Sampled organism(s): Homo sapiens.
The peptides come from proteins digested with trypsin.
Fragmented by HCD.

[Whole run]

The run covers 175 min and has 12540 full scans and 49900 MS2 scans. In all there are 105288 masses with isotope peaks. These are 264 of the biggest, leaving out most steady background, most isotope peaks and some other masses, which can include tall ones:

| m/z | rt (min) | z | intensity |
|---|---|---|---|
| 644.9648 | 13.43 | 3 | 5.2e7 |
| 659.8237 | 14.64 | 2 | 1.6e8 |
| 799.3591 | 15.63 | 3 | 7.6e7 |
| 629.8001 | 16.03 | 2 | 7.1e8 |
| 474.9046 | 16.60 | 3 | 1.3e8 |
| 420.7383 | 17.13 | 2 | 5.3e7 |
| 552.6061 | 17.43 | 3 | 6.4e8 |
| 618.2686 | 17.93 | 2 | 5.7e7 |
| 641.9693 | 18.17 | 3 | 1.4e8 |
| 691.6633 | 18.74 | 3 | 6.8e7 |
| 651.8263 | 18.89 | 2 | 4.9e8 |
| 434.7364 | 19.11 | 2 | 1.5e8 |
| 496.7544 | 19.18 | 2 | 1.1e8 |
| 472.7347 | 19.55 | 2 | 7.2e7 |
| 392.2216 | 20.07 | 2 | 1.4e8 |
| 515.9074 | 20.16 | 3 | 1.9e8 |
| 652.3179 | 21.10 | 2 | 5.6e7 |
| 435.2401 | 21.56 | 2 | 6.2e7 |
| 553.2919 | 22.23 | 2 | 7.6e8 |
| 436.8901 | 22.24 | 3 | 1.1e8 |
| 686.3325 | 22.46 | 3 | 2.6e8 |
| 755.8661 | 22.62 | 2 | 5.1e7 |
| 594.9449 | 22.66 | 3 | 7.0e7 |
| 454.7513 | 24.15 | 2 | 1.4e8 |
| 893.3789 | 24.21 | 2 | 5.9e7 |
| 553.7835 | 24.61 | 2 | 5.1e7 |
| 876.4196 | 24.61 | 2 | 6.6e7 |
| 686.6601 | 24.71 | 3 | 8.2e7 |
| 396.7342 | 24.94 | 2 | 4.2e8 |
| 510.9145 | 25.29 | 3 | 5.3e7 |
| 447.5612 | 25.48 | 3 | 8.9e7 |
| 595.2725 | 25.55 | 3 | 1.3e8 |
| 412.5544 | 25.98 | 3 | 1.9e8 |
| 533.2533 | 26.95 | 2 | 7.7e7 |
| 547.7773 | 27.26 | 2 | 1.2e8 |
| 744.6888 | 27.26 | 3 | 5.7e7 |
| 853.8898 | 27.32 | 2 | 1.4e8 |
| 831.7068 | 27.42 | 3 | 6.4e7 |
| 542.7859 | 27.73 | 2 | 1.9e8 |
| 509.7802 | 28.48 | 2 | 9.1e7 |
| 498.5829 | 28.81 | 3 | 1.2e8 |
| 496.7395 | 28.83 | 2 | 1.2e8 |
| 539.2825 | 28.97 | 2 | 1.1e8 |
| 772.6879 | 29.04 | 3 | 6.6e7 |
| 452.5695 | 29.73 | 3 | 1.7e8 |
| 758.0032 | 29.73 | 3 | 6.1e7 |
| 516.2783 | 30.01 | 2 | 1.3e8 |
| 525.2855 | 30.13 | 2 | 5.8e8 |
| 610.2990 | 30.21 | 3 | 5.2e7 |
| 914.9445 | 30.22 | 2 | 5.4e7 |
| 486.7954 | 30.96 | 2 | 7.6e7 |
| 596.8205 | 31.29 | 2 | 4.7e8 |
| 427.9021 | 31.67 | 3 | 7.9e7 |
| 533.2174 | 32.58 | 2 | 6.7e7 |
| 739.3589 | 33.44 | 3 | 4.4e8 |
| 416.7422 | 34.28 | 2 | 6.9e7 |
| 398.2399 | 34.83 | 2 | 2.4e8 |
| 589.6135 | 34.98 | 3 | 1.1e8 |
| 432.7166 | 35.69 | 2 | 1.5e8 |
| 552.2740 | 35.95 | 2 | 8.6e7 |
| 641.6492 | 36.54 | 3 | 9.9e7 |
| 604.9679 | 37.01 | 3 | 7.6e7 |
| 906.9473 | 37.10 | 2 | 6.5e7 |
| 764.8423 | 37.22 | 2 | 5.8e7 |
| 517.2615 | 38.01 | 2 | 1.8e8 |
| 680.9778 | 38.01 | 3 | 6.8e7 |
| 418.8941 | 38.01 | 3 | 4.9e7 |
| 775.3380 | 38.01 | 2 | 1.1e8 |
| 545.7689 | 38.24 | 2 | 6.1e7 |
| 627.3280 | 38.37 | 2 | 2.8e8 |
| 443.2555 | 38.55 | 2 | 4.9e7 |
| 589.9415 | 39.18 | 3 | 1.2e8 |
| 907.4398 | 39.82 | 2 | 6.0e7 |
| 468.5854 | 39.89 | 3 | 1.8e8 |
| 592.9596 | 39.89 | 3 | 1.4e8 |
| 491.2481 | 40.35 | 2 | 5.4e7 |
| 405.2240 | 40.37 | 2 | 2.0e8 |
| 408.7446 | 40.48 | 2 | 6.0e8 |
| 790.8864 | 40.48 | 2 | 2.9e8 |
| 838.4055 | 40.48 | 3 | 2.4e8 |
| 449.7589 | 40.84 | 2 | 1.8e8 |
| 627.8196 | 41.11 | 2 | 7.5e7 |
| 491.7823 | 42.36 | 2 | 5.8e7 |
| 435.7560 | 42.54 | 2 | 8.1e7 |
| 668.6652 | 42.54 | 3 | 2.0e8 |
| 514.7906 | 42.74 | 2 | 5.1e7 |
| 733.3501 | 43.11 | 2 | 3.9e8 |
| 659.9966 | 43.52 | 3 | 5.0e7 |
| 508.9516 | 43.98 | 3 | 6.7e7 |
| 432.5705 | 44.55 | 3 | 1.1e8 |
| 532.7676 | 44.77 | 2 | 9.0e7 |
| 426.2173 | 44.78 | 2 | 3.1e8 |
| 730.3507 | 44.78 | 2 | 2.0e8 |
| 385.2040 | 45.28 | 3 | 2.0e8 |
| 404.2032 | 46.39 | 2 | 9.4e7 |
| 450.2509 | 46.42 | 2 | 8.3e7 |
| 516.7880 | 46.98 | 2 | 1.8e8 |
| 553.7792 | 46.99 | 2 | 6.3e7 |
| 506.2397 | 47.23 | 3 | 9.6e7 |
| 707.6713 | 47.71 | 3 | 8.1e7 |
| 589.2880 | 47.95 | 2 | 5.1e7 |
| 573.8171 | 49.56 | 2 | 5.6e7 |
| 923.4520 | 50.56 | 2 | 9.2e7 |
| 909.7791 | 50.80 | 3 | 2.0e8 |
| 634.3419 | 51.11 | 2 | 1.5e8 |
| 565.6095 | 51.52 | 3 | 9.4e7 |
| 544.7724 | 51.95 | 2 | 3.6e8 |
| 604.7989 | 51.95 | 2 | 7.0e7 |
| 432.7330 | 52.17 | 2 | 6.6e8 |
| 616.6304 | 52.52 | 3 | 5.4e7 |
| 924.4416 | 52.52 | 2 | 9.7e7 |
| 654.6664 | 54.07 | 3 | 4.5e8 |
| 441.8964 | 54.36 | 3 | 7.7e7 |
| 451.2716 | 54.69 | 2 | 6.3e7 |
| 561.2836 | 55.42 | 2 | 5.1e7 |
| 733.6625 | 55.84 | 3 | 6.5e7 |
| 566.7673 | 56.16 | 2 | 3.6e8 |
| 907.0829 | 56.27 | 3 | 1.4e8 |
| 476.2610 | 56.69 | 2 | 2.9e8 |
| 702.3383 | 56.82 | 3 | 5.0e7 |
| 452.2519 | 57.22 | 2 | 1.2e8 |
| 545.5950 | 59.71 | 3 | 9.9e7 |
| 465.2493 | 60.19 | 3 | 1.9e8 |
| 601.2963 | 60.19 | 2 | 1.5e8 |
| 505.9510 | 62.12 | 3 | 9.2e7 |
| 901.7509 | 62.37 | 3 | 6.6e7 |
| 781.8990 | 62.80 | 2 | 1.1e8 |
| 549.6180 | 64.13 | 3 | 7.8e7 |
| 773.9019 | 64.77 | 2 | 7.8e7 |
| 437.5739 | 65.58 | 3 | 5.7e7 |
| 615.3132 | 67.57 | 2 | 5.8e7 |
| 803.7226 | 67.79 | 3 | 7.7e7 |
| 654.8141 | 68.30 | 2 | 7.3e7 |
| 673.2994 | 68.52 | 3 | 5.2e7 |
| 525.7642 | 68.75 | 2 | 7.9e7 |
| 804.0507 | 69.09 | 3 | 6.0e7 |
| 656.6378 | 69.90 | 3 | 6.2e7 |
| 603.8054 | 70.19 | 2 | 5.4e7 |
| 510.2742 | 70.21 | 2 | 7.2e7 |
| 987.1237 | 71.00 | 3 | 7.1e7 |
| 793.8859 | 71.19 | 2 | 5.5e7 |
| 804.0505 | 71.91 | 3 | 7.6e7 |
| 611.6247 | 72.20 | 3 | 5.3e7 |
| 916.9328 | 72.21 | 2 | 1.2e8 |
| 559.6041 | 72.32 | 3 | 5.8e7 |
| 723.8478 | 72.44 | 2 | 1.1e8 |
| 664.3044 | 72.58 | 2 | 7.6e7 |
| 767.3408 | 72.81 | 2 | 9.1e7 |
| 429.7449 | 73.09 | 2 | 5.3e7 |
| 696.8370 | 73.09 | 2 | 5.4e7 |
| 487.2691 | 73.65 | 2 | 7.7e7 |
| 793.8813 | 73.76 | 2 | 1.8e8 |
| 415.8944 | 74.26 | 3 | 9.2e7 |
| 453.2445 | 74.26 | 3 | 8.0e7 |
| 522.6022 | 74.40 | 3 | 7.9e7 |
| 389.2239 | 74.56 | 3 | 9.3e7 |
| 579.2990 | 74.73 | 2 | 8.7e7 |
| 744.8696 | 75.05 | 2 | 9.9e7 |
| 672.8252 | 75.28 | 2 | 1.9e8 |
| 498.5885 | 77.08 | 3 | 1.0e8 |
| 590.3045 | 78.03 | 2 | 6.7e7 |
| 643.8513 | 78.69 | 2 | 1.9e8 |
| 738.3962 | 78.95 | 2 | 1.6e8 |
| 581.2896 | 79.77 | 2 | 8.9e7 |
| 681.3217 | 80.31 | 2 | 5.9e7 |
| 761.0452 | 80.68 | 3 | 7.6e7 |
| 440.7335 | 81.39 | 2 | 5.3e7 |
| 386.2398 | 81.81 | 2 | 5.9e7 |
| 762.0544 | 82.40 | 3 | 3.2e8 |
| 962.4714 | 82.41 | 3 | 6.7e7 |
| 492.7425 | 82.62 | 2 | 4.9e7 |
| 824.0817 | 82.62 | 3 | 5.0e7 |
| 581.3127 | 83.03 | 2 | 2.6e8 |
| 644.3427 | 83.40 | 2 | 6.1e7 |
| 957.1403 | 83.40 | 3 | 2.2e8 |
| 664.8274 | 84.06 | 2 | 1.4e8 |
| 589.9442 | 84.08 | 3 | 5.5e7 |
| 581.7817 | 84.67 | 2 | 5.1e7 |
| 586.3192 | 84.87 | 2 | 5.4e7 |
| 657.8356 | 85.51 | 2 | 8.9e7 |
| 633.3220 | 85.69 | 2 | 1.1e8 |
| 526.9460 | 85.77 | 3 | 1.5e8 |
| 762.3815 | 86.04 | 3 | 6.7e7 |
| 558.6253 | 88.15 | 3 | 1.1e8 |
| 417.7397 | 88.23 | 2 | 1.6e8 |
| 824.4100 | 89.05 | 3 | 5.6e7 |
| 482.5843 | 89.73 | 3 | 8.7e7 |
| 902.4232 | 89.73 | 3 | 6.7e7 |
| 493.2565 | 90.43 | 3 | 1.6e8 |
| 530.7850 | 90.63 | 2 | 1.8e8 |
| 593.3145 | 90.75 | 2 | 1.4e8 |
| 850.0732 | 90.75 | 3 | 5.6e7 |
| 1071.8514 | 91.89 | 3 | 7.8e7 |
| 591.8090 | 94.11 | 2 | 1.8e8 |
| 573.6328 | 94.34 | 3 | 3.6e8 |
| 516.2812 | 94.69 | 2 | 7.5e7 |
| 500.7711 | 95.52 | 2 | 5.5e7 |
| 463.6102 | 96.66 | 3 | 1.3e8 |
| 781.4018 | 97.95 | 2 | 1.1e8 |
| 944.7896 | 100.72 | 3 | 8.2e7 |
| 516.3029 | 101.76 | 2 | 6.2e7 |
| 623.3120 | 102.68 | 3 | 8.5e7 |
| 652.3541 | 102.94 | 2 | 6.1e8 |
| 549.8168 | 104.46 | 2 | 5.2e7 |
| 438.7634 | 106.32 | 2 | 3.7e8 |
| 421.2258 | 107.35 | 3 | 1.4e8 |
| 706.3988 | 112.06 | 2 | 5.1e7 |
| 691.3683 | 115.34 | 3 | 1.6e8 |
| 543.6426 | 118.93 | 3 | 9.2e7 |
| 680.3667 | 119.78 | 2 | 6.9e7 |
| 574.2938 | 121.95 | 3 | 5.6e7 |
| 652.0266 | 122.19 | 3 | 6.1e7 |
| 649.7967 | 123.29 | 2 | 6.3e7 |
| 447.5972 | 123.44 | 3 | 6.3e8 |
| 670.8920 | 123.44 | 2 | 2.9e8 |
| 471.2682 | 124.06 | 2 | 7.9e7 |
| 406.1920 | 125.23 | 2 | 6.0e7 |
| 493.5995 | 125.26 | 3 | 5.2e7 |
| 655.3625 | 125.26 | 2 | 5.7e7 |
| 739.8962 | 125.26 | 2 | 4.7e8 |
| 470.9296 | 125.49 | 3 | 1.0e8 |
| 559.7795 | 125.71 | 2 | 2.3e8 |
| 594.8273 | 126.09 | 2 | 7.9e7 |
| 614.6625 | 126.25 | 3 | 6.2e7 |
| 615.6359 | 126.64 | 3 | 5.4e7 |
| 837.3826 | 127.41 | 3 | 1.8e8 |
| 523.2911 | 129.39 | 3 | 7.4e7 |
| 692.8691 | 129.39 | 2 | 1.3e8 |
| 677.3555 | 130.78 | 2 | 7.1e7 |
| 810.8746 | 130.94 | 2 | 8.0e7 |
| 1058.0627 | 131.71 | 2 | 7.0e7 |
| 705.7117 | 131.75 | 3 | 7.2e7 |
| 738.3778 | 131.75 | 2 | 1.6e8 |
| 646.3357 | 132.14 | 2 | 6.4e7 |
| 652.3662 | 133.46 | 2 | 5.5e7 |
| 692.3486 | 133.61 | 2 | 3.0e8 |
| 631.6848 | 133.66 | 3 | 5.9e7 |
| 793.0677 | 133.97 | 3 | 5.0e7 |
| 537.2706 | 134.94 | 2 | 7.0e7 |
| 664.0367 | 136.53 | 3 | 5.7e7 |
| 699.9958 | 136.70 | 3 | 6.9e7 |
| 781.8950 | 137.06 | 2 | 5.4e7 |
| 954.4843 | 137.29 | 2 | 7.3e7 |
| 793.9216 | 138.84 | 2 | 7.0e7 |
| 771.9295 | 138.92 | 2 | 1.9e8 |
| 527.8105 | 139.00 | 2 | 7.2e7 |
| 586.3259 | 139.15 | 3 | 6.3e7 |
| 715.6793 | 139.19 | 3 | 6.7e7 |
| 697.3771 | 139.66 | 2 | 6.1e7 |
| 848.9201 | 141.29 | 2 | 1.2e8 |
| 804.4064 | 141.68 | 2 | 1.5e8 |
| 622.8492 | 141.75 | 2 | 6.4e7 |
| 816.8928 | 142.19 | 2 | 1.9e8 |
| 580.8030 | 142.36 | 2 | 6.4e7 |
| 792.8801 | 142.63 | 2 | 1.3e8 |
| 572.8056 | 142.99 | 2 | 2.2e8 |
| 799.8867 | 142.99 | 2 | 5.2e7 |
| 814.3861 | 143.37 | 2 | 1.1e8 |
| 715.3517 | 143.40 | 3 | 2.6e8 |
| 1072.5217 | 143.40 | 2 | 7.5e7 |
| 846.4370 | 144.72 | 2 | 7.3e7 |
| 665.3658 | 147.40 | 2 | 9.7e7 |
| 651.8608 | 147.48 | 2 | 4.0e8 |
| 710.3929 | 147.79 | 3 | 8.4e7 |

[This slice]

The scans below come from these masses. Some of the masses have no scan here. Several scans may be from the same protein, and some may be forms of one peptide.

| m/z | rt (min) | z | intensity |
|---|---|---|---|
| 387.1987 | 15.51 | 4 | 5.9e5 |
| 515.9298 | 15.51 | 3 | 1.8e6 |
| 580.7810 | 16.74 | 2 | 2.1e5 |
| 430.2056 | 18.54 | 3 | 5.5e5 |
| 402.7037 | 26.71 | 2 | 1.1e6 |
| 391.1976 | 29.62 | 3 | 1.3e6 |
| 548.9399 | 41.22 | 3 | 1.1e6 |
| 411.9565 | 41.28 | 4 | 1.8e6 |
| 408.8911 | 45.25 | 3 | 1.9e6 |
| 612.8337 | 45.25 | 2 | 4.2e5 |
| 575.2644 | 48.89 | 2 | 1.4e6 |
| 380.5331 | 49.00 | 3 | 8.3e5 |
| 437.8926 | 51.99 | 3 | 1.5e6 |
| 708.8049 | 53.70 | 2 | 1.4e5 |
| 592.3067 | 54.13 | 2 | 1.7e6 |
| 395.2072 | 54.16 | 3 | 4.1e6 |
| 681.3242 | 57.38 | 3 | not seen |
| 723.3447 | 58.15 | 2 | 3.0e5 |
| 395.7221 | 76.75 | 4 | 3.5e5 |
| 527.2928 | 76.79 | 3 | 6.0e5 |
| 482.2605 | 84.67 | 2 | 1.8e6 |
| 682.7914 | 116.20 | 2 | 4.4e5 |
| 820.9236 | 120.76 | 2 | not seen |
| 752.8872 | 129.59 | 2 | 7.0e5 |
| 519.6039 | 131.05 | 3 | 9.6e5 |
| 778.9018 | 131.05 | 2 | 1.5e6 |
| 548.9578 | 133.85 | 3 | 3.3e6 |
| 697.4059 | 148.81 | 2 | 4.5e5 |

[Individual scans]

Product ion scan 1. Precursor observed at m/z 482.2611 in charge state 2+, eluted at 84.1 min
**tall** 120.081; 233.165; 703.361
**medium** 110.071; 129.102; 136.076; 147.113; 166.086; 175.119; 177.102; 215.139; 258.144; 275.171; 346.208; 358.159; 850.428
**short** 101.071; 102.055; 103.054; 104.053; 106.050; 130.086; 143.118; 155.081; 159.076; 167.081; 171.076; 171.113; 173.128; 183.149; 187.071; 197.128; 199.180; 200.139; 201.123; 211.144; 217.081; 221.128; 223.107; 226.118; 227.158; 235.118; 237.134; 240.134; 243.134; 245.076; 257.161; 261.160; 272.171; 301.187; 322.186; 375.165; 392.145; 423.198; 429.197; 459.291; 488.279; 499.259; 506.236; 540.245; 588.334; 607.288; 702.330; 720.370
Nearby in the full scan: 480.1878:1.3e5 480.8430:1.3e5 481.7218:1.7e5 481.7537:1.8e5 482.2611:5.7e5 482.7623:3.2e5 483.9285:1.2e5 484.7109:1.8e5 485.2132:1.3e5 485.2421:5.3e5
Putative peptide: LFDELAQK (confident)
From: AFG1-like ATPase (AFG1L, Q8WV93)
Identified fragments:
  120.08 immonium F
  703.36 y6
  233.17 a2
  129.10 y1-H2O
  850.43 y7
  258.14 y2-NH3
  147.11 y1
  358.16 internal DEL
  346.21 y3
  215.14 internal EL-CO
  275.17 y2
  243.13 internal EL
  429.20 internal DELA
  102.06 immonium E
  588.33 y5
  459.29 y4
  130.09 y1-NH3
  245.08 internal DE
  257.16 y2-H2O
  261.16 b2
  217.08 internal DE-CO
  392.15 internal FDE
  101.07 immonium Q

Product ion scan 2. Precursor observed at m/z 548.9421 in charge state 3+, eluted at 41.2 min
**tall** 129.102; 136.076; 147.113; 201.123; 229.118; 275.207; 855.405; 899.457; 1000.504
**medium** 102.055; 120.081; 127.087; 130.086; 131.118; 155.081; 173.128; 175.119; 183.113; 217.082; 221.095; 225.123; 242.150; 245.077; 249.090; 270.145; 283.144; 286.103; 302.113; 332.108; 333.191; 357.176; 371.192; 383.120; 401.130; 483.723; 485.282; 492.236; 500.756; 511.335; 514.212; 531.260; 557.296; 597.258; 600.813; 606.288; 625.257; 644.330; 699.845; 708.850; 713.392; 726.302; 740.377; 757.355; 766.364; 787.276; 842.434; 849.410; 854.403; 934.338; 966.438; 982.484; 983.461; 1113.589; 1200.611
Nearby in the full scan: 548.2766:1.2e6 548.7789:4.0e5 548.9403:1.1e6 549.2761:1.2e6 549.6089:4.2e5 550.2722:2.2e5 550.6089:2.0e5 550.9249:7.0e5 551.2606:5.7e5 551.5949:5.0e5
Putative peptide: IDESSLTGESDHVKK (confident)
From: Plasma membrane calcium-transporting ATPase 4 (ATP2B4, P23634) (or a close relative)
Identified fragments:
  1000.50 y9
  899.46 y8
  201.12 a2
  229.12 b2
  129.10 y1-H2O
  275.21 y2
  147.11 y1
  245.08 internal DE
  766.36 y14^2
  500.76 y9^2
  713.39 y6
  217.08 internal ES
  644.33 y12^2
  708.85 y13^2
  511.34 y4
  130.09 y1-NH3
  1113.59 y10
  699.85 y13-H2O^2
  102.06 immonium E
  842.43 y7
  557.30 y10^2
  757.36 y14-H2O^2
  600.81 y11^2
  514.21 b5-H2O
  1200.61 y11
  332.11 internal DES

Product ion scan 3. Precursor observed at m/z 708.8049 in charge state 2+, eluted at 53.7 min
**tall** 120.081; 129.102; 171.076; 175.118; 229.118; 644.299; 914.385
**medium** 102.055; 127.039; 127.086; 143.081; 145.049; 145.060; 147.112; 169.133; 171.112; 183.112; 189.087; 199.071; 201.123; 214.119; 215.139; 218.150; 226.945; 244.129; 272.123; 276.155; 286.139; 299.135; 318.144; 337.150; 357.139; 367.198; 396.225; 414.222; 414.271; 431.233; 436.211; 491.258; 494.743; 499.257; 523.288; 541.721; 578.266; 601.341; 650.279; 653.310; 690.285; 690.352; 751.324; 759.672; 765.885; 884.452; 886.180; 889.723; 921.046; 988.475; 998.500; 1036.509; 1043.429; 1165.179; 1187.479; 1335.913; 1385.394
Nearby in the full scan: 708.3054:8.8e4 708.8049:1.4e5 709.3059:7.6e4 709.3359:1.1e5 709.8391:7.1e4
Putative peptide: no reliable match

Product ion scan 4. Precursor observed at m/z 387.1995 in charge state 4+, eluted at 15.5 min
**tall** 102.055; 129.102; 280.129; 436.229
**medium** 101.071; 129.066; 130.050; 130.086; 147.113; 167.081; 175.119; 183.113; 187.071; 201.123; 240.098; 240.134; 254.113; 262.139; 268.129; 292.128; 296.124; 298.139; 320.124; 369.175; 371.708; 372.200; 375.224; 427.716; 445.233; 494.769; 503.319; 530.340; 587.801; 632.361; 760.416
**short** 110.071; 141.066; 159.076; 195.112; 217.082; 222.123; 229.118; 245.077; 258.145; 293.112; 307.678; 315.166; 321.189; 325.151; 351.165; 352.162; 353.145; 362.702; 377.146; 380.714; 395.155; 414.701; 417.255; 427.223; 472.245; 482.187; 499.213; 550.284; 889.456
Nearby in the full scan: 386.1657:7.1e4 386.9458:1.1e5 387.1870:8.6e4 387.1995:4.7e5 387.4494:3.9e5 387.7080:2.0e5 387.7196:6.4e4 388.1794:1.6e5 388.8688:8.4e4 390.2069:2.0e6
Putative peptide: NEKGEVEQEKLDK (confident)
From: Plasma membrane calcium-transporting ATPase 4 (ATP2B4, P23634)
Identified fragments:
  436.23 y7-H2O^2
  129.10 y1-H2O
  102.06 immonium E
  147.11 y1
  494.77 y8^2
  445.23 y7^2
  262.14 y2
  130.09 y1-NH3
  372.20 y6-NH3^2
  371.71 y6-H2O^2
  503.32 y4
  375.22 y3
  632.36 y5
  587.80 y10^2
  101.07 immonium Q
  760.42 y6
  307.68 y5-H2O^2
  380.71 y6^2
  889.46 y7
  315.17 internal EKG
  550.28 y9-H2O^2

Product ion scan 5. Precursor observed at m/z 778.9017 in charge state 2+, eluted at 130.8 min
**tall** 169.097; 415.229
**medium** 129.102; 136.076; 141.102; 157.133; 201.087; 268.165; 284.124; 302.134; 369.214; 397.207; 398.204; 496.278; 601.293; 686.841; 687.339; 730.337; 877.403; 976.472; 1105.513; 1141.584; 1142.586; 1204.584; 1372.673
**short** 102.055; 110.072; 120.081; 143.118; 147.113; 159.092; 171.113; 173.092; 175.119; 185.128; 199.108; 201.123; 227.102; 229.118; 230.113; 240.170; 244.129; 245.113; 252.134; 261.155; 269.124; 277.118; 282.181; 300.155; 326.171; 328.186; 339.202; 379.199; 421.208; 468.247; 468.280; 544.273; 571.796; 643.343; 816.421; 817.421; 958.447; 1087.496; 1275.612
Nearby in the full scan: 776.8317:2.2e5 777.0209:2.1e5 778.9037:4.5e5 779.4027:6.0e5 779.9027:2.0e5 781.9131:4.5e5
Putative peptide: AIPAVEVFEGEPGNK (confident)
From: Peroxiredoxin-5, mitochondrial (PRDX5, P30044)
Identified fragments:
  415.23 y4
  169.10 internal PA
  397.21 internal PAVE
  877.40 y8
  268.17 internal PAV
  141.10 internal PA-CO
  1105.51 y10
  157.13 a2
  601.29 y6
  976.47 y9
  1204.58 y11
  687.34 y13^2 iso1
  398.20 y4-NH3
  686.84 y13^2
  496.28 internal PAVEV
  730.34 y7
  129.10 y1-H2O
  284.12 internal GEP
  1372.67 y13
  185.13 b2
  147.11 y1
  1275.61 y12
  229.12 internal VE
  269.12 internal PGN
  143.12 internal AV-CO
  261.16 y2
  643.34 internal PAVEVF
  171.11 internal AV
  1087.50 y10-H2O
  120.08 immonium F
  201.12 internal VE-CO
  199.11 internal EP-CO
  300.16 internal AVE
  227.10 internal EP
  282.18 b3
  244.13 y2-NH3
  544.27 y5
  277.12 internal FE
  102.06 immonium E
  328.19 internal VEV

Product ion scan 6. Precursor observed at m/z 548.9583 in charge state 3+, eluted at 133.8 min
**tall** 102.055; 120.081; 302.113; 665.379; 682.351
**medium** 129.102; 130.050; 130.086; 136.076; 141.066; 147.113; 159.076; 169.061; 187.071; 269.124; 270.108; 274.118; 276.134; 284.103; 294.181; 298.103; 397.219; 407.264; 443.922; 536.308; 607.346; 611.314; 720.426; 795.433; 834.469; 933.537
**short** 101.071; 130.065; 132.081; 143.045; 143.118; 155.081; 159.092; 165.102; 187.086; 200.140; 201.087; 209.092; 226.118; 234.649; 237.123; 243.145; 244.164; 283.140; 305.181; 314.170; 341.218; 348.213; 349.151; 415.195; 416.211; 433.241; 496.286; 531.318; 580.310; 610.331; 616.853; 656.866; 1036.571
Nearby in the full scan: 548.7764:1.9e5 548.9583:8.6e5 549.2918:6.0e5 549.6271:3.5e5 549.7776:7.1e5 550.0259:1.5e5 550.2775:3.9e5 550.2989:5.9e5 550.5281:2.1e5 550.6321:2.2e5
Putative peptide: EGEPGNKVNLAELFK (confident)
From: Peroxiredoxin-5, mitochondrial (PRDX5, P30044)
Identified fragments:
  120.08 immonium F
  665.38 y12^2
  102.06 a1
  129.10 y1-H2O
  169.06 b2-H2O
  147.11 y1
  443.92 y12^3
  607.35 y5
  294.18 y2
  834.47 y7
  187.07 b2
  933.54 y8
  397.22 internal PGNK
  536.31 y4
  298.10 b3-H2O
  130.09 y1-NH3
  159.08 a2
  720.43 y6
  269.12 internal PGN
  407.26 y3
  314.17 internal LAE
  616.85 y11^2
  155.08 internal PG
  201.09 internal AE
  496.29 internal PGNKV
  243.15 internal NK
  656.87 y12-NH3^2
  531.32 y9^2
  610.33 internal PGNKVN

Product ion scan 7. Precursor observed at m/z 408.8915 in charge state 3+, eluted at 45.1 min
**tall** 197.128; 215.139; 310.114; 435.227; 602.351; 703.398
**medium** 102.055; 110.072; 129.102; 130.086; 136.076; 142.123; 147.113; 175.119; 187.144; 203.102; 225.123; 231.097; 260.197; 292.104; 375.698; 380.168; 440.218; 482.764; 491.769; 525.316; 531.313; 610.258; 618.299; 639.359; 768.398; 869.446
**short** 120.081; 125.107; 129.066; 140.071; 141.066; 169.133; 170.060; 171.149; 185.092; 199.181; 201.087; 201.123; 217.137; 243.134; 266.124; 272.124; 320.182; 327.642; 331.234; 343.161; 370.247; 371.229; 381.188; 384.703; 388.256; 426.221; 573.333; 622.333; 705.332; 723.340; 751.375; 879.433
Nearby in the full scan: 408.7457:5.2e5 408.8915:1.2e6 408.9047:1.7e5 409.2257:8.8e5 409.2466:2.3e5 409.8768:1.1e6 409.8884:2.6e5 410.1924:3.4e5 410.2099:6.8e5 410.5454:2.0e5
Putative peptide: ELLTENHQLK (confident)
From: Optineurin (OPTN, Q96CV9)
Identified fragments:
  435.23 y7^2
  215.14 a2
  129.10 y1-H2O
  147.11 y1
  130.09 y1-NH3
  110.07 immonium H
  639.36 y5
  768.40 y6
  375.70 y6-H2O^2
  869.45 y7
  491.77 y8^2
  102.06 a1
  525.32 y4
  260.20 y2
  482.76 y8-H2O^2
  380.17 internal NHQ
  225.12 b2-H2O
  384.70 y6^2
  388.26 y3
  320.18 y5^2
  751.38 y6-NH3
  371.23 y3-NH3
  622.33 y5-NH3
  243.13 b2
  426.22 y7-H2O^2
  370.25 y3-H2O

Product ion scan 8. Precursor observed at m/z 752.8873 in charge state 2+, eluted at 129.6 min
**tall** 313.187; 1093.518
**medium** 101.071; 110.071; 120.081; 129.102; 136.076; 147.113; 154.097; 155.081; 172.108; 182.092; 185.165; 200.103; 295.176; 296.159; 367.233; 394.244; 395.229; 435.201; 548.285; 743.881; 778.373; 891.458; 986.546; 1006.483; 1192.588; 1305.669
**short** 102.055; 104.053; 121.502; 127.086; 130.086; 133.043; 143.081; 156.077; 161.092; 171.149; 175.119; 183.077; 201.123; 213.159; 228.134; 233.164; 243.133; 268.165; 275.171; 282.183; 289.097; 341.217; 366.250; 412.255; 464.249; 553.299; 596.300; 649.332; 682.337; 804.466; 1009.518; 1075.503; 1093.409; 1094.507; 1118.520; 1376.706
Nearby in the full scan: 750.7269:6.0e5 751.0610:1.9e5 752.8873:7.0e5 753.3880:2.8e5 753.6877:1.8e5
Putative peptide: QALVSDLETIC[+57.0215]GAK (confident)
From: Tripartite motif-containing protein 3 (TRIM3, O75382)
Identified fragments:
  1093.52 y10
  313.19 b3
  200.10 b2
  743.88 parent-H2O^2
  435.20 y4
  1192.59 y11
  1305.67 y12
  1006.48 y9
  172.11 a2
  891.46 y8
  182.09 b2-H2O
  101.07 a1
  129.10 y1-H2O
  296.16 b3-NH3
  185.17 internal LV-CO
  778.37 y7
  295.18 b3-H2O
  394.24 b4-H2O
  548.29 y5
  395.23 b4-NH3
  147.11 y1
  649.33 y6
  275.17 y3
  213.16 internal LV
  130.09 y1-NH3
  201.12 y2-NH3
  102.06 immonium E
  133.04 immonium C(cam)
  596.30 b6-H2O
  412.26 b4
  1376.71 y13
  183.08 b2-NH3
  243.13 internal LE
  289.10 internal C[+57.0215]GA
  1075.50 y10-H2O

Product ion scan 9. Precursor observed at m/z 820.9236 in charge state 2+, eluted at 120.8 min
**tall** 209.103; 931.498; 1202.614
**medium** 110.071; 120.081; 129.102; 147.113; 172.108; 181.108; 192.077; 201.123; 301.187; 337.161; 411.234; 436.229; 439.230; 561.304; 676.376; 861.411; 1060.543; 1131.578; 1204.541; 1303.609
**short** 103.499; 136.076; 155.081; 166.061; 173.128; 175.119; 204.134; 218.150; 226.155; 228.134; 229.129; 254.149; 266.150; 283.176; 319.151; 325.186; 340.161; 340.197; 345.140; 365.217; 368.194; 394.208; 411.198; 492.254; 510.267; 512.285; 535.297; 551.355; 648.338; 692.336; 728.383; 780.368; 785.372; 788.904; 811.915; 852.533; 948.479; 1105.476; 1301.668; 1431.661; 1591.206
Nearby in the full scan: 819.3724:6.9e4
Putative peptide: AGGPGVAAEPGTPFSIGR (probable)
From: Dystrophia myotonica WD repeat-containing protein (DMWD, Q09019)
Identified fragments:
  931.50 y9
  1202.61 y12
  1131.58 y11
  439.23 b6
  1060.54 y10
  411.23 a6
  120.08 immonium F
  676.38 y6
  201.12 internal SI
  340.16 b5
  510.27 b7
  692.34 b9-H2O
  492.25 b7-H2O
  173.13 internal SI-CO
  175.12 y1
  811.92 parent-H2O^2
  254.15 internal PGV
  325.19 internal PGVA
  155.08 internal GP
  728.38 y15^2
  228.13 internal GVA

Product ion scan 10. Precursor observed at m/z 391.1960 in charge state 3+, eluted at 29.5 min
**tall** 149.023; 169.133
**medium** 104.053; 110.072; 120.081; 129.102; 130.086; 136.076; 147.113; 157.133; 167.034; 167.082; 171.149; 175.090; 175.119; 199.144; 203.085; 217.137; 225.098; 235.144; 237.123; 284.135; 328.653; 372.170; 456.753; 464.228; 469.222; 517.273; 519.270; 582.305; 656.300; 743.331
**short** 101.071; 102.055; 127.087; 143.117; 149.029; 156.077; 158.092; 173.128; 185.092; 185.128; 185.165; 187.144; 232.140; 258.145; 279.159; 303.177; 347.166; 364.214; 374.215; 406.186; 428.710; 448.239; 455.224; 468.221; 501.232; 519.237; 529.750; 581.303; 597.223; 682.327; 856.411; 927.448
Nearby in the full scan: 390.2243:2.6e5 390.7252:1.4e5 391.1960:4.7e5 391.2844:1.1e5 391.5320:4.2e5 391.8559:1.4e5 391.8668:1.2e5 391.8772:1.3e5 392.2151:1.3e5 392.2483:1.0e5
Putative peptide: LMALSHENEK (confident)
From: Optineurin (OPTN, Q96CV9)
Identified fragments:
  129.10 y1-H2O
  743.33 y6
  110.07 immonium H
  217.14 a2
  147.11 y1
  464.23 y8^2
  104.05 immonium M
  130.09 y1-NH3
  372.17 y6^2
  656.30 y5
  328.65 y5^2
  529.75 y9^2
  856.41 y7
  428.71 y7^2
  102.06 immonium E
  519.24 y4
  501.23 y4-H2O
  927.45 y8
  455.22 y8-H2O^2
  258.15 y2-H2O

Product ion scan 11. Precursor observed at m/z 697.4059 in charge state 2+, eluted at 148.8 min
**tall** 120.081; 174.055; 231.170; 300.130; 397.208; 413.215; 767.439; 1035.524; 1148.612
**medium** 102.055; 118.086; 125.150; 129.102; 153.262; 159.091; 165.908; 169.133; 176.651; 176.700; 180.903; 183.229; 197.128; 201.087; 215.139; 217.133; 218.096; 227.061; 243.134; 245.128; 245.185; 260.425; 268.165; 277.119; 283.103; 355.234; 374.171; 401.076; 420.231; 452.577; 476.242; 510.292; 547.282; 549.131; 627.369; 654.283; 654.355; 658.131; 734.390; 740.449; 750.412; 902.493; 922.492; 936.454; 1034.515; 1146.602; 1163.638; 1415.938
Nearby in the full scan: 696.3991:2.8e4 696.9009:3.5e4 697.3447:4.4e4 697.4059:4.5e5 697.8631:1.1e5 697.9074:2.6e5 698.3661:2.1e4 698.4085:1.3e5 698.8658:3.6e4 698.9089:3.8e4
Putative peptide: NGQLIQLPVAEIV (confident)
From: Plasma membrane calcium-transporting ATPase 4 (ATP2B4, P23634)
Identified fragments:
  300.13 b3
  767.44 b7
  397.21 internal PVAE
  231.17 y2
  413.22 b4
  510.29 internal PVAEI
  750.41 b7-NH3
  654.36 b6
  283.10 b3-NH3
  268.17 internal PVA
  627.37 y6
  102.06 immonium E
  1163.64 b11
  740.45 y7
  118.09 y1
  355.23 internal QLI

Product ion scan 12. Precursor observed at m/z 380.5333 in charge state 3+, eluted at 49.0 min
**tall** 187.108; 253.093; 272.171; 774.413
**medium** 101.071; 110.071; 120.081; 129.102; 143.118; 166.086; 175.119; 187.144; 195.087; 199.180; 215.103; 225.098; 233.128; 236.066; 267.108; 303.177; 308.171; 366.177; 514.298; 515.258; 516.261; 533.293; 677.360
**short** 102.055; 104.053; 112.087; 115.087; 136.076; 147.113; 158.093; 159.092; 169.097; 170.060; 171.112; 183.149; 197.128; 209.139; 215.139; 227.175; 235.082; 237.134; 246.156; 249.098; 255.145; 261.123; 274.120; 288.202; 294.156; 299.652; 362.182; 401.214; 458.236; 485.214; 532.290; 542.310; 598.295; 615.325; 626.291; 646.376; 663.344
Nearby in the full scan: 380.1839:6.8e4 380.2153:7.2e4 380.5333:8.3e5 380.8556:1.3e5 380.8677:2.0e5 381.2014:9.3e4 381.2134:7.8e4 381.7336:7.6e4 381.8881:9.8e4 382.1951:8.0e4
Putative peptide: IDHPYLEPR (confident)
From: Serine/threonine-protein phosphatase 2A activator (PTPA, Q15257)
Identified fragments:
  774.41 y6
  272.17 y2
  110.07 immonium H
  175.12 y1
  514.30 y4
  677.36 y5
  366.18 b3
  102.06 immonium E
  136.08 immonium Y
  626.29 b5
  401.21 y3
  255.15 y2-NH3
  598.30 a5
  158.09 y1-NH3
  112.09 immonium R-NH3

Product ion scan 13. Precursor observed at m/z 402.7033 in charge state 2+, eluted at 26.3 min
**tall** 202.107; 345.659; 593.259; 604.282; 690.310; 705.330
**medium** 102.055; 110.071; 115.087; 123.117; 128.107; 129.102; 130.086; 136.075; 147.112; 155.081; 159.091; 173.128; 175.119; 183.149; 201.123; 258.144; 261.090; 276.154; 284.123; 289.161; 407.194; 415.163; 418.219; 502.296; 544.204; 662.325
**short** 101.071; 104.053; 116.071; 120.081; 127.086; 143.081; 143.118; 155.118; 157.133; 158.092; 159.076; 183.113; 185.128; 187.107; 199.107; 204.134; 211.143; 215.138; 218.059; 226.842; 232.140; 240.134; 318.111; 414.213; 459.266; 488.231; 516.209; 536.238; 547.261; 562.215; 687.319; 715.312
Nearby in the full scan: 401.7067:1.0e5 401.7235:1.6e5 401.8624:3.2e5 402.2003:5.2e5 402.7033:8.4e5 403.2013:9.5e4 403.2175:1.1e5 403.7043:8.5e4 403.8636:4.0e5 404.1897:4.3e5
Putative peptide: VTGEWGR (confident)
From: Peroxiredoxin-5, mitochondrial (PRDX5, P30044)
Identified fragments:
  604.28 y5
  705.33 y6
  175.12 y1
  173.13 a2
  418.22 y3
  201.12 b2
  159.09 immonium W
  258.14 b3
  102.06 immonium E
  158.09 y1-NH3
  547.26 y4
  240.13 b3-H2O
  183.11 b2-H2O
  232.14 y2
  687.32 y6-H2O

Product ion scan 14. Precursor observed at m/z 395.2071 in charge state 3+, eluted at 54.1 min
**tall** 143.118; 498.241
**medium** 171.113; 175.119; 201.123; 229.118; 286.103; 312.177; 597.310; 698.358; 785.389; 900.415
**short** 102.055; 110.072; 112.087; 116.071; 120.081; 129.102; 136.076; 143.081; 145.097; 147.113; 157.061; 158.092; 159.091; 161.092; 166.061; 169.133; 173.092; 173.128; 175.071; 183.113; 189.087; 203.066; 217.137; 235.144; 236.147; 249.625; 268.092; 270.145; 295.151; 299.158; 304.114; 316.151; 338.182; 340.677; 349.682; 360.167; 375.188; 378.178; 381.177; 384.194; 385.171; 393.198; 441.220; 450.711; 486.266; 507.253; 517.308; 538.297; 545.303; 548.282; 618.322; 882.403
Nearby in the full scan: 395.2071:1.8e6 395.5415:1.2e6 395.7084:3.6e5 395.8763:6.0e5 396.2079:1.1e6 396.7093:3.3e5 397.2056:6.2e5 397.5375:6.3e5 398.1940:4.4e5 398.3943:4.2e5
Putative peptide: GIIDSTVGEHR (confident)
From: Plasma membrane calcium-transporting ATPase 4 (ATP2B4, P23634)
Identified fragments:
  143.12 a2
  498.24 y4
  597.31 y5
  175.12 y1
  785.39 y7
  312.18 y2
  900.42 y8
  698.36 y6
  229.12 internal ID
  171.11 b2
  201.12 internal TV
  286.10 internal DST-H2O
  183.11 internal TV-H2O
  110.07 immonium H
  450.71 y8^2
  393.20 y7^2
  175.07 internal DS-CO
  158.09 y1-NH3
  173.13 internal TV-CO
  441.22 y3
  299.16 y5^2
  340.68 y6-H2O^2
  161.09 internal ST-CO
  882.40 y8-H2O
  203.07 internal DS
  304.11 internal DST
  189.09 internal ST
  349.68 y6^2
  249.63 y4^2
  102.06 immonium E
  316.15 internal IDS
  507.25 y9^2
  295.15 y2-NH3
  384.19 y7-H2O^2
  112.09 immonium R-NH3

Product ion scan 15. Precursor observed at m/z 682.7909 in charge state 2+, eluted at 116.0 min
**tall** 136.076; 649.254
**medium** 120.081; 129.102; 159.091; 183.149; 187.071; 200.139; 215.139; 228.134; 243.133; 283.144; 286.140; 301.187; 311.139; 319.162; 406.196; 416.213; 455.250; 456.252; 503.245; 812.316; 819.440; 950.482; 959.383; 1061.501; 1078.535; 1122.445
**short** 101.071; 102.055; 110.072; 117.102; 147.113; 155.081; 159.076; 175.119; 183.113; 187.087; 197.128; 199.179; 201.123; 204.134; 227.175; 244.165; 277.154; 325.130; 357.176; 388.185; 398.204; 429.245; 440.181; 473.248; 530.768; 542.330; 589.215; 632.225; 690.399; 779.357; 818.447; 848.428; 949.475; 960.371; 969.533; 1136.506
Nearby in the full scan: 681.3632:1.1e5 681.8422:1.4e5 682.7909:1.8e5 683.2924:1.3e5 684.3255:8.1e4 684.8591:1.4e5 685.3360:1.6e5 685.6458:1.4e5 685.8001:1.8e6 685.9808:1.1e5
Putative peptide: ELYFYPGC[+57.0215]C[+57.0215]R (confident)
From: Dystrophia myotonica WD repeat-containing protein (DMWD, Q09019)
Identified fragments:
  649.25 y5
  136.08 immonium Y
  215.14 a2
  812.32 y6
  120.08 immonium F
  959.38 y7
  243.13 b2
  1122.45 y8
  283.14 internal YF-CO
  311.14 internal YF
  406.20 b3
  175.12 y1
  388.19 b3-H2O
  155.08 internal PG
  325.13 y5^2
  632.23 y5-NH3
  102.06 a1
  277.15 internal LY

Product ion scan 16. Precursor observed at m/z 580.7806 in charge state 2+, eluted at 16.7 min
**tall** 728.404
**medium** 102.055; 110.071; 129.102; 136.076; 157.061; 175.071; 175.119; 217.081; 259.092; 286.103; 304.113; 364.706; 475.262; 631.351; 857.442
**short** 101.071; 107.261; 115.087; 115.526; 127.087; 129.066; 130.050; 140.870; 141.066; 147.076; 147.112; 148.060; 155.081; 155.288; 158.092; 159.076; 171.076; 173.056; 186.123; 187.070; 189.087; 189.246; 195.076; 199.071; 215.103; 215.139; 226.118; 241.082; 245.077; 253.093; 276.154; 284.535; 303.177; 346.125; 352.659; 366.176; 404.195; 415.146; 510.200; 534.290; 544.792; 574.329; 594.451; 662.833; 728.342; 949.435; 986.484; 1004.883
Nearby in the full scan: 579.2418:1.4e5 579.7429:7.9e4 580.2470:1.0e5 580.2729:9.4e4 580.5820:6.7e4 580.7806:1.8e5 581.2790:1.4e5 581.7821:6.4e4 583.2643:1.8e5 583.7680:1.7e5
Putative peptide: SSEEPGVATQR (confident)
From: Pleckstrin homology-like domain family B member 1 (PHLDB1, Q86UU1)
Identified fragments:
  728.40 y7
  286.10 b3-H2O
  364.71 y7^2
  102.06 immonium E
  175.12 y1
  857.44 y8
  259.09 internal EE
  304.11 b3
  175.07 b2
  475.26 y4
  157.06 b2-H2O
  217.08 internal SE
  631.35 y6
  199.07 internal SE-H2O
  147.08 a2
  986.48 y9
  241.08 internal EE-H2O
  346.13 internal SEE
  574.33 y5
  155.08 internal PG
  415.15 b4-H2O
  189.09 internal SE-CO
  127.09 internal PG-CO
  303.18 y2
  101.07 immonium Q
  158.09 y1-NH3

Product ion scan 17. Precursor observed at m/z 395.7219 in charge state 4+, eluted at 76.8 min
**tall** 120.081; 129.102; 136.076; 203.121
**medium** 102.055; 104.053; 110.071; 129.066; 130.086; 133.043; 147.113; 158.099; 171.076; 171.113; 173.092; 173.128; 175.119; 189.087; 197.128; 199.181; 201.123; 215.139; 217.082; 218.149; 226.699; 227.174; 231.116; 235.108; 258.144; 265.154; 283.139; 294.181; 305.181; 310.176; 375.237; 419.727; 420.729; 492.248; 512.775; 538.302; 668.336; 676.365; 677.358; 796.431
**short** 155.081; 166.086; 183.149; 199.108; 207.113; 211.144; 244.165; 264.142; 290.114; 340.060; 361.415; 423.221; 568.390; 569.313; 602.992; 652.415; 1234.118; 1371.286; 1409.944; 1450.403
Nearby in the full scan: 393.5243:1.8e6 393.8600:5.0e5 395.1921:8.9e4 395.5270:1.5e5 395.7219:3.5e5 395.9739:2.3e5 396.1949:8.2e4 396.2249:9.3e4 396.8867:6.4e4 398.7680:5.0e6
Putative peptide: LISEILDKPHEASK (confident)
From: DENN domain-containing protein 3 (DENND3, A2RUS2)
Identified fragments:
  129.10 y1-H2O
  199.18 a2
  668.34 y6
  130.09 y1-NH3
  147.11 y1
  110.07 immonium H
  102.06 immonium E
  677.36 y12^2
  512.78 y9^2
  305.18 y3
  227.17 b2
  796.43 y7
  569.31 y10^2

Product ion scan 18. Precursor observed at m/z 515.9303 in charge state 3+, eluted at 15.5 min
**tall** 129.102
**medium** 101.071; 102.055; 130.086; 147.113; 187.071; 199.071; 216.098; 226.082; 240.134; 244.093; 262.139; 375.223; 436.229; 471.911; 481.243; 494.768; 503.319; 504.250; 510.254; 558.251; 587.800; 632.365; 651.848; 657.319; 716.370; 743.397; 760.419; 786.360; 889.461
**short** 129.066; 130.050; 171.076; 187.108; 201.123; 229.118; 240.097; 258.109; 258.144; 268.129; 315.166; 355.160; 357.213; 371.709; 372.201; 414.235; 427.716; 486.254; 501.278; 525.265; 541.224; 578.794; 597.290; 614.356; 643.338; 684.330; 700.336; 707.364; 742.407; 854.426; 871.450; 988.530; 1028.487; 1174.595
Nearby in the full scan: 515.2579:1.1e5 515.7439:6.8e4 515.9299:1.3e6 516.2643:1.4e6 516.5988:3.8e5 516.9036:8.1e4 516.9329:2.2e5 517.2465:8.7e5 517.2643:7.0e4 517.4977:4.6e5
The same neutral mass as scan 4, in a different charge state and at about the same time. The peaks in common include scan 4's y2, y3, y4, y5, y6, y7, y8^2 and y10^2.
Putative peptide: NEKGEVEQEKLDK (confident)
From: Plasma membrane calcium-transporting ATPase 4 (ATP2B4, P23634)
Identified fragments:
  129.10 y1-H2O
  102.06 immonium E
  651.85 y11^2
  147.11 y1
  587.80 y10^2
  558.25 b5
  130.09 y1-NH3
  216.10 a2
  262.14 y2
  657.32 b6
  240.13 internal EK-H2O
  889.46 y7
  375.22 y3
  760.42 y6
  503.32 y4
  510.25 parent-NH3^3
  632.37 y5
  244.09 b2
  743.40 y6-NH3
  187.07 internal GE
  226.08 b2-H2O
  101.07 immonium Q
  494.77 y8^2
  436.23 y7-H2O^2
  786.36 b7
  716.37 y12^2
  372.20 y6-NH3^2
  541.22 b5-NH3
  643.34 y11-NH3^2
  1174.60 y10
  700.34 b12^2
  315.17 internal EKG
  578.79 y10-H2O^2
  871.45 y7-H2O
  414.24 internal KGEV
  355.16 b3-NH3
  707.36 y12-H2O^2
  240.10 internal EQ-H2O
  258.14 internal EK
  742.41 y6-H2O
  371.71 y6-H2O^2
  988.53 y8
  258.11 internal EQ
  614.36 y5-H2O
  486.25 y8-NH3^2
  229.12 internal EV
  201.12 internal EV-CO
  357.21 y3-H2O

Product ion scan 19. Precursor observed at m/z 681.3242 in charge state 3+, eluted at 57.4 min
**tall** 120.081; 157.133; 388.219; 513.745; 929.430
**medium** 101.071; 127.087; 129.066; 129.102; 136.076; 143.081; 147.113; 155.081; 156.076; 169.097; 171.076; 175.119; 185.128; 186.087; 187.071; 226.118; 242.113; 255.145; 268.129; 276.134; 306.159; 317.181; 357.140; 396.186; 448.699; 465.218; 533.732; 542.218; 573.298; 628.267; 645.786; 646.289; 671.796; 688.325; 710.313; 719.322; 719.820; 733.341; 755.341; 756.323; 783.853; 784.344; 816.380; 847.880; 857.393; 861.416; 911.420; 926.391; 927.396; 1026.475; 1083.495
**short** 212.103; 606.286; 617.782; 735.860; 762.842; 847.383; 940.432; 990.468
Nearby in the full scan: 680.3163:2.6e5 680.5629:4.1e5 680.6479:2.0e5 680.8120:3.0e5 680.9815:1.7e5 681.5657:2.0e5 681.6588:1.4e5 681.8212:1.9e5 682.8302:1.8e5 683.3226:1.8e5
Putative peptide: ALEEETKNHEAQIQDMR (likely)
From: Myosin-10 (MYH10, P35580), if the peptide is right
Identified fragments:
  929.43 y15^2
  157.13 a2
  306.16 y2
  101.07 immonium Q
  185.13 b2
  175.12 y1
  861.42 y7
  617.78 b11-H2O^2
  990.47 y8
  735.86 y12^2

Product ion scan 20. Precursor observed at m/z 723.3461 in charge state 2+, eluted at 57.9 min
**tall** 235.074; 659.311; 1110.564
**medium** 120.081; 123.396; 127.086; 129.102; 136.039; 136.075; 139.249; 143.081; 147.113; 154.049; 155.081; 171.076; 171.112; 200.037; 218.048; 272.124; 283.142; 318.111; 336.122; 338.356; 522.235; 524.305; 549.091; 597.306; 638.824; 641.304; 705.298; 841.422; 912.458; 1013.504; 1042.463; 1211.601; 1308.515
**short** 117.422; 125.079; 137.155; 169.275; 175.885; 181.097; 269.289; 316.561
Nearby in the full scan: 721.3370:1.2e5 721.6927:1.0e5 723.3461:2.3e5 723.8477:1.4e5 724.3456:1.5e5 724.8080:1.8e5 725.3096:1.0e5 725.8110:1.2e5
Putative peptide: SM[+15.9949]TPTATSETYLK (confident)
From: AFG1-like ATPase (AFG1L, Q8WV93)
Identified fragments:
  235.07 b2
  1110.56 y10
  336.12 b3
  136.08 immonium Y
  171.08 b2-CH4SO
  912.46 y8
  1211.60 y11
  129.10 y1-H2O
  272.12 b3-CH4SO
  1013.50 y9
  147.11 y1
  841.42 y7
  597.31 y11-H2O^2
  524.31 y4
  318.11 b3-H2O

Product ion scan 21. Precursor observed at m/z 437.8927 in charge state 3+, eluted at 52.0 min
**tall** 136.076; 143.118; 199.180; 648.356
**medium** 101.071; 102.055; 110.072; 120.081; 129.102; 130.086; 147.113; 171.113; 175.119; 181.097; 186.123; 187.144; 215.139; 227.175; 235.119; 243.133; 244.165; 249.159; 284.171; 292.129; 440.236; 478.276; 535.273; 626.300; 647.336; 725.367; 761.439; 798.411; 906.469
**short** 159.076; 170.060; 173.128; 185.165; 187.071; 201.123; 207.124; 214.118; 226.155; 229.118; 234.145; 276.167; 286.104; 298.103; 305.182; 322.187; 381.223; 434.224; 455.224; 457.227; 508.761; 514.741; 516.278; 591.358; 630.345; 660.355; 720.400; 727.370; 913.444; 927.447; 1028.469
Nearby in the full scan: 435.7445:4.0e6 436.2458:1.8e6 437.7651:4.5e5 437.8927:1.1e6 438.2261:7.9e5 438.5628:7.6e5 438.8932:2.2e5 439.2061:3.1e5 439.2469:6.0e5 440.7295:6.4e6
Relative to scan 14, this peptide measures about 128.06 Da heavier. The peaks in common include that scan's b2. Shifted by that mass, divided by the ion's charge: that scan's y2 to 440.24 (y3 here), y4 to 626.30 (y5 here), y5 to 725.37 (y6 here), y7 to 913.44 (y8 here), y7^2 to 457.23 (y8^2 here).
Putative peptide: GIIDSTVGEHRQ (likely); IYQGEELPHPK isolated at M+1 (unlikely)
Different peptides fit this precursor.
From: Plasma membrane calcium-transporting ATPase 4 (ATP2B4, P23634), if the peptide is right
Identified fragments, assuming the first:
  143.12 a2
  626.30 y5
  110.07 immonium H
  102.06 immonium E
  725.37 y6
  440.24 y3
  171.11 b2
  101.07 immonium Q
  514.74 y9^2
  1028.47 y9
  457.23 y8^2
  913.44 y8

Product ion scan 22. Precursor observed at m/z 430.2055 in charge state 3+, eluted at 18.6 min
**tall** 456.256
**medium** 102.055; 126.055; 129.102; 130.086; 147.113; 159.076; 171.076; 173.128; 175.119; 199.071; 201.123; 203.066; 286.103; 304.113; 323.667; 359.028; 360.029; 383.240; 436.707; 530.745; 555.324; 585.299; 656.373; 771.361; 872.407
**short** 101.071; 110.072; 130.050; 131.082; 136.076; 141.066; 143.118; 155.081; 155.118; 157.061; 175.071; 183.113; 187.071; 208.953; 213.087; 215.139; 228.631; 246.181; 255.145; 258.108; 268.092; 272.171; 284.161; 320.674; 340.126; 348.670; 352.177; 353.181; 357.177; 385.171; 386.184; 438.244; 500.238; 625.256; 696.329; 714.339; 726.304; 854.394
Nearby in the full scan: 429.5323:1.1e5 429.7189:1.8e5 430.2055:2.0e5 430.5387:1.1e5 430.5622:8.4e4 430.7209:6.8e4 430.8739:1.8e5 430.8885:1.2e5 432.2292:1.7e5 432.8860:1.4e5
Putative peptide: ESSLTGESDHVK (confident)
From: Plasma membrane calcium-transporting ATPase 4 (ATP2B4, P23634) (or a close relative)
Identified fragments:
  129.10 y1-H2O
  286.10 b3-H2O
  304.11 b3
  771.36 y7
  585.30 y5
  436.71 y8^2
  102.06 a1
  147.11 y1
  872.41 y8
  199.07 b2-H2O
  130.09 y1-NH3
  383.24 y3
  714.34 y6
  110.07 immonium H
  386.18 y7^2
  246.18 y2
  340.13 internal SDH
  500.24 b5-H2O
  696.33 y6-H2O
  348.67 y6-H2O^2
  854.39 y8-H2O

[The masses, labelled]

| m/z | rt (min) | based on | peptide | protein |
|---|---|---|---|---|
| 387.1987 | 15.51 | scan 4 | NEKGEVEQEKLDK | ATP2B4 |
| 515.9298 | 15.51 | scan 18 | NEKGEVEQEKLDK | ATP2B4 |
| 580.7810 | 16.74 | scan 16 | SSEEPGVATQR | PHLDB1 |
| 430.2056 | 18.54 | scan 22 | ESSLTGESDHVK | ATP2B4 (or a close relative) |
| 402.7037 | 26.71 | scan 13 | VTGEWGR | PRDX5 |
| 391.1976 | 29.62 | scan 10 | LMALSHENEK | OPTN |
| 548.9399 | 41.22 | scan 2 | IDESSLTGESDHVKK | ATP2B4 (or a close relative) |
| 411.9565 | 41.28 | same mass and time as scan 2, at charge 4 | IDESSLTGESDHVKK | ATP2B4 (or a close relative) |
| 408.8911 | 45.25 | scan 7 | ELLTENHQLK | OPTN |
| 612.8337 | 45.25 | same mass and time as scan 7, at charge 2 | ELLTENHQLK | OPTN |
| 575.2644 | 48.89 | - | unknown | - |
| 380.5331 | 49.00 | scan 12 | IDHPYLEPR | PTPA |
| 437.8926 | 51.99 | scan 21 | GIIDSTVGEHRQ (uncertain) | ATP2B4, if the peptide is right |
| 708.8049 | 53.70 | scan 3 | unknown | - |
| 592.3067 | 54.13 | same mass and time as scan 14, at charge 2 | GIIDSTVGEHR | ATP2B4 |
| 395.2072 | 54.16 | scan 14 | GIIDSTVGEHR | ATP2B4 |
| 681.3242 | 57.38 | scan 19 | ALEEETKNHEAQIQDMR (uncertain) | MYH10, if the peptide is right |
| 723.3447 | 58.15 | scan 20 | SM[+15.9949]TPTATSETYLK | AFG1L |
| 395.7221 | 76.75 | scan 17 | LISEILDKPHEASK | DENND3 |
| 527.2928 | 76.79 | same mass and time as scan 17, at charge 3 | LISEILDKPHEASK | DENND3 |
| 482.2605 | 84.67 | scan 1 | LFDELAQK | AFG1L |
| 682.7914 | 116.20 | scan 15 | ELYFYPGC[+57.0215]C[+57.0215]R | DMWD |
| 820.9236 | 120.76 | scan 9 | AGGPGVAAEPGTPFSIGR | DMWD |
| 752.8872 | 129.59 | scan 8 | QALVSDLETIC[+57.0215]GAK | TRIM3 |
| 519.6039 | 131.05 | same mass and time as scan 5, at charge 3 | AIPAVEVFEGEPGNK | PRDX5 |
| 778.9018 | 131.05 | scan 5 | AIPAVEVFEGEPGNK | PRDX5 |
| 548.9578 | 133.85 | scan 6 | EGEPGNKVNLAELFK | PRDX5 |
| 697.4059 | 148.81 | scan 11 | NGQLIQLPVAEIV | ATP2B4 |

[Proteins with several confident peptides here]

- Scans 1 and 20: 2 peptides of AFG1-like ATPase (AFG1L, Q8WV93). These scans cover residues 55-67 and 310-317 of its 481 residues.
- Scans 2, 4, 11, 14, 18 and 22: 5 peptides of Plasma membrane calcium-transporting ATPase 4 (ATP2B4, P23634). These scans cover residues 195-207, 234-248, 733-745 and 767-777 of its 1241 residues. 2 of the peptides could also come from a close relative. Scan 21 may belong here too.
- Scans 5, 6 and 13: 3 peptides of Peroxiredoxin-5, mitochondrial (PRDX5, P30044). These scans cover residues 61-83 and 133-139 of its 214 residues.
- Scans 7 and 10: 2 peptides of Optineurin (OPTN, Q96CV9). These scans cover residues 46-55 and 97-106 of its 577 residues.
- Scans 9 and 15: 2 peptides of Dystrophia myotonica WD repeat-containing protein (DMWD, Q09019). These scans cover residues 133-142 and 505-522 of its 674 residues.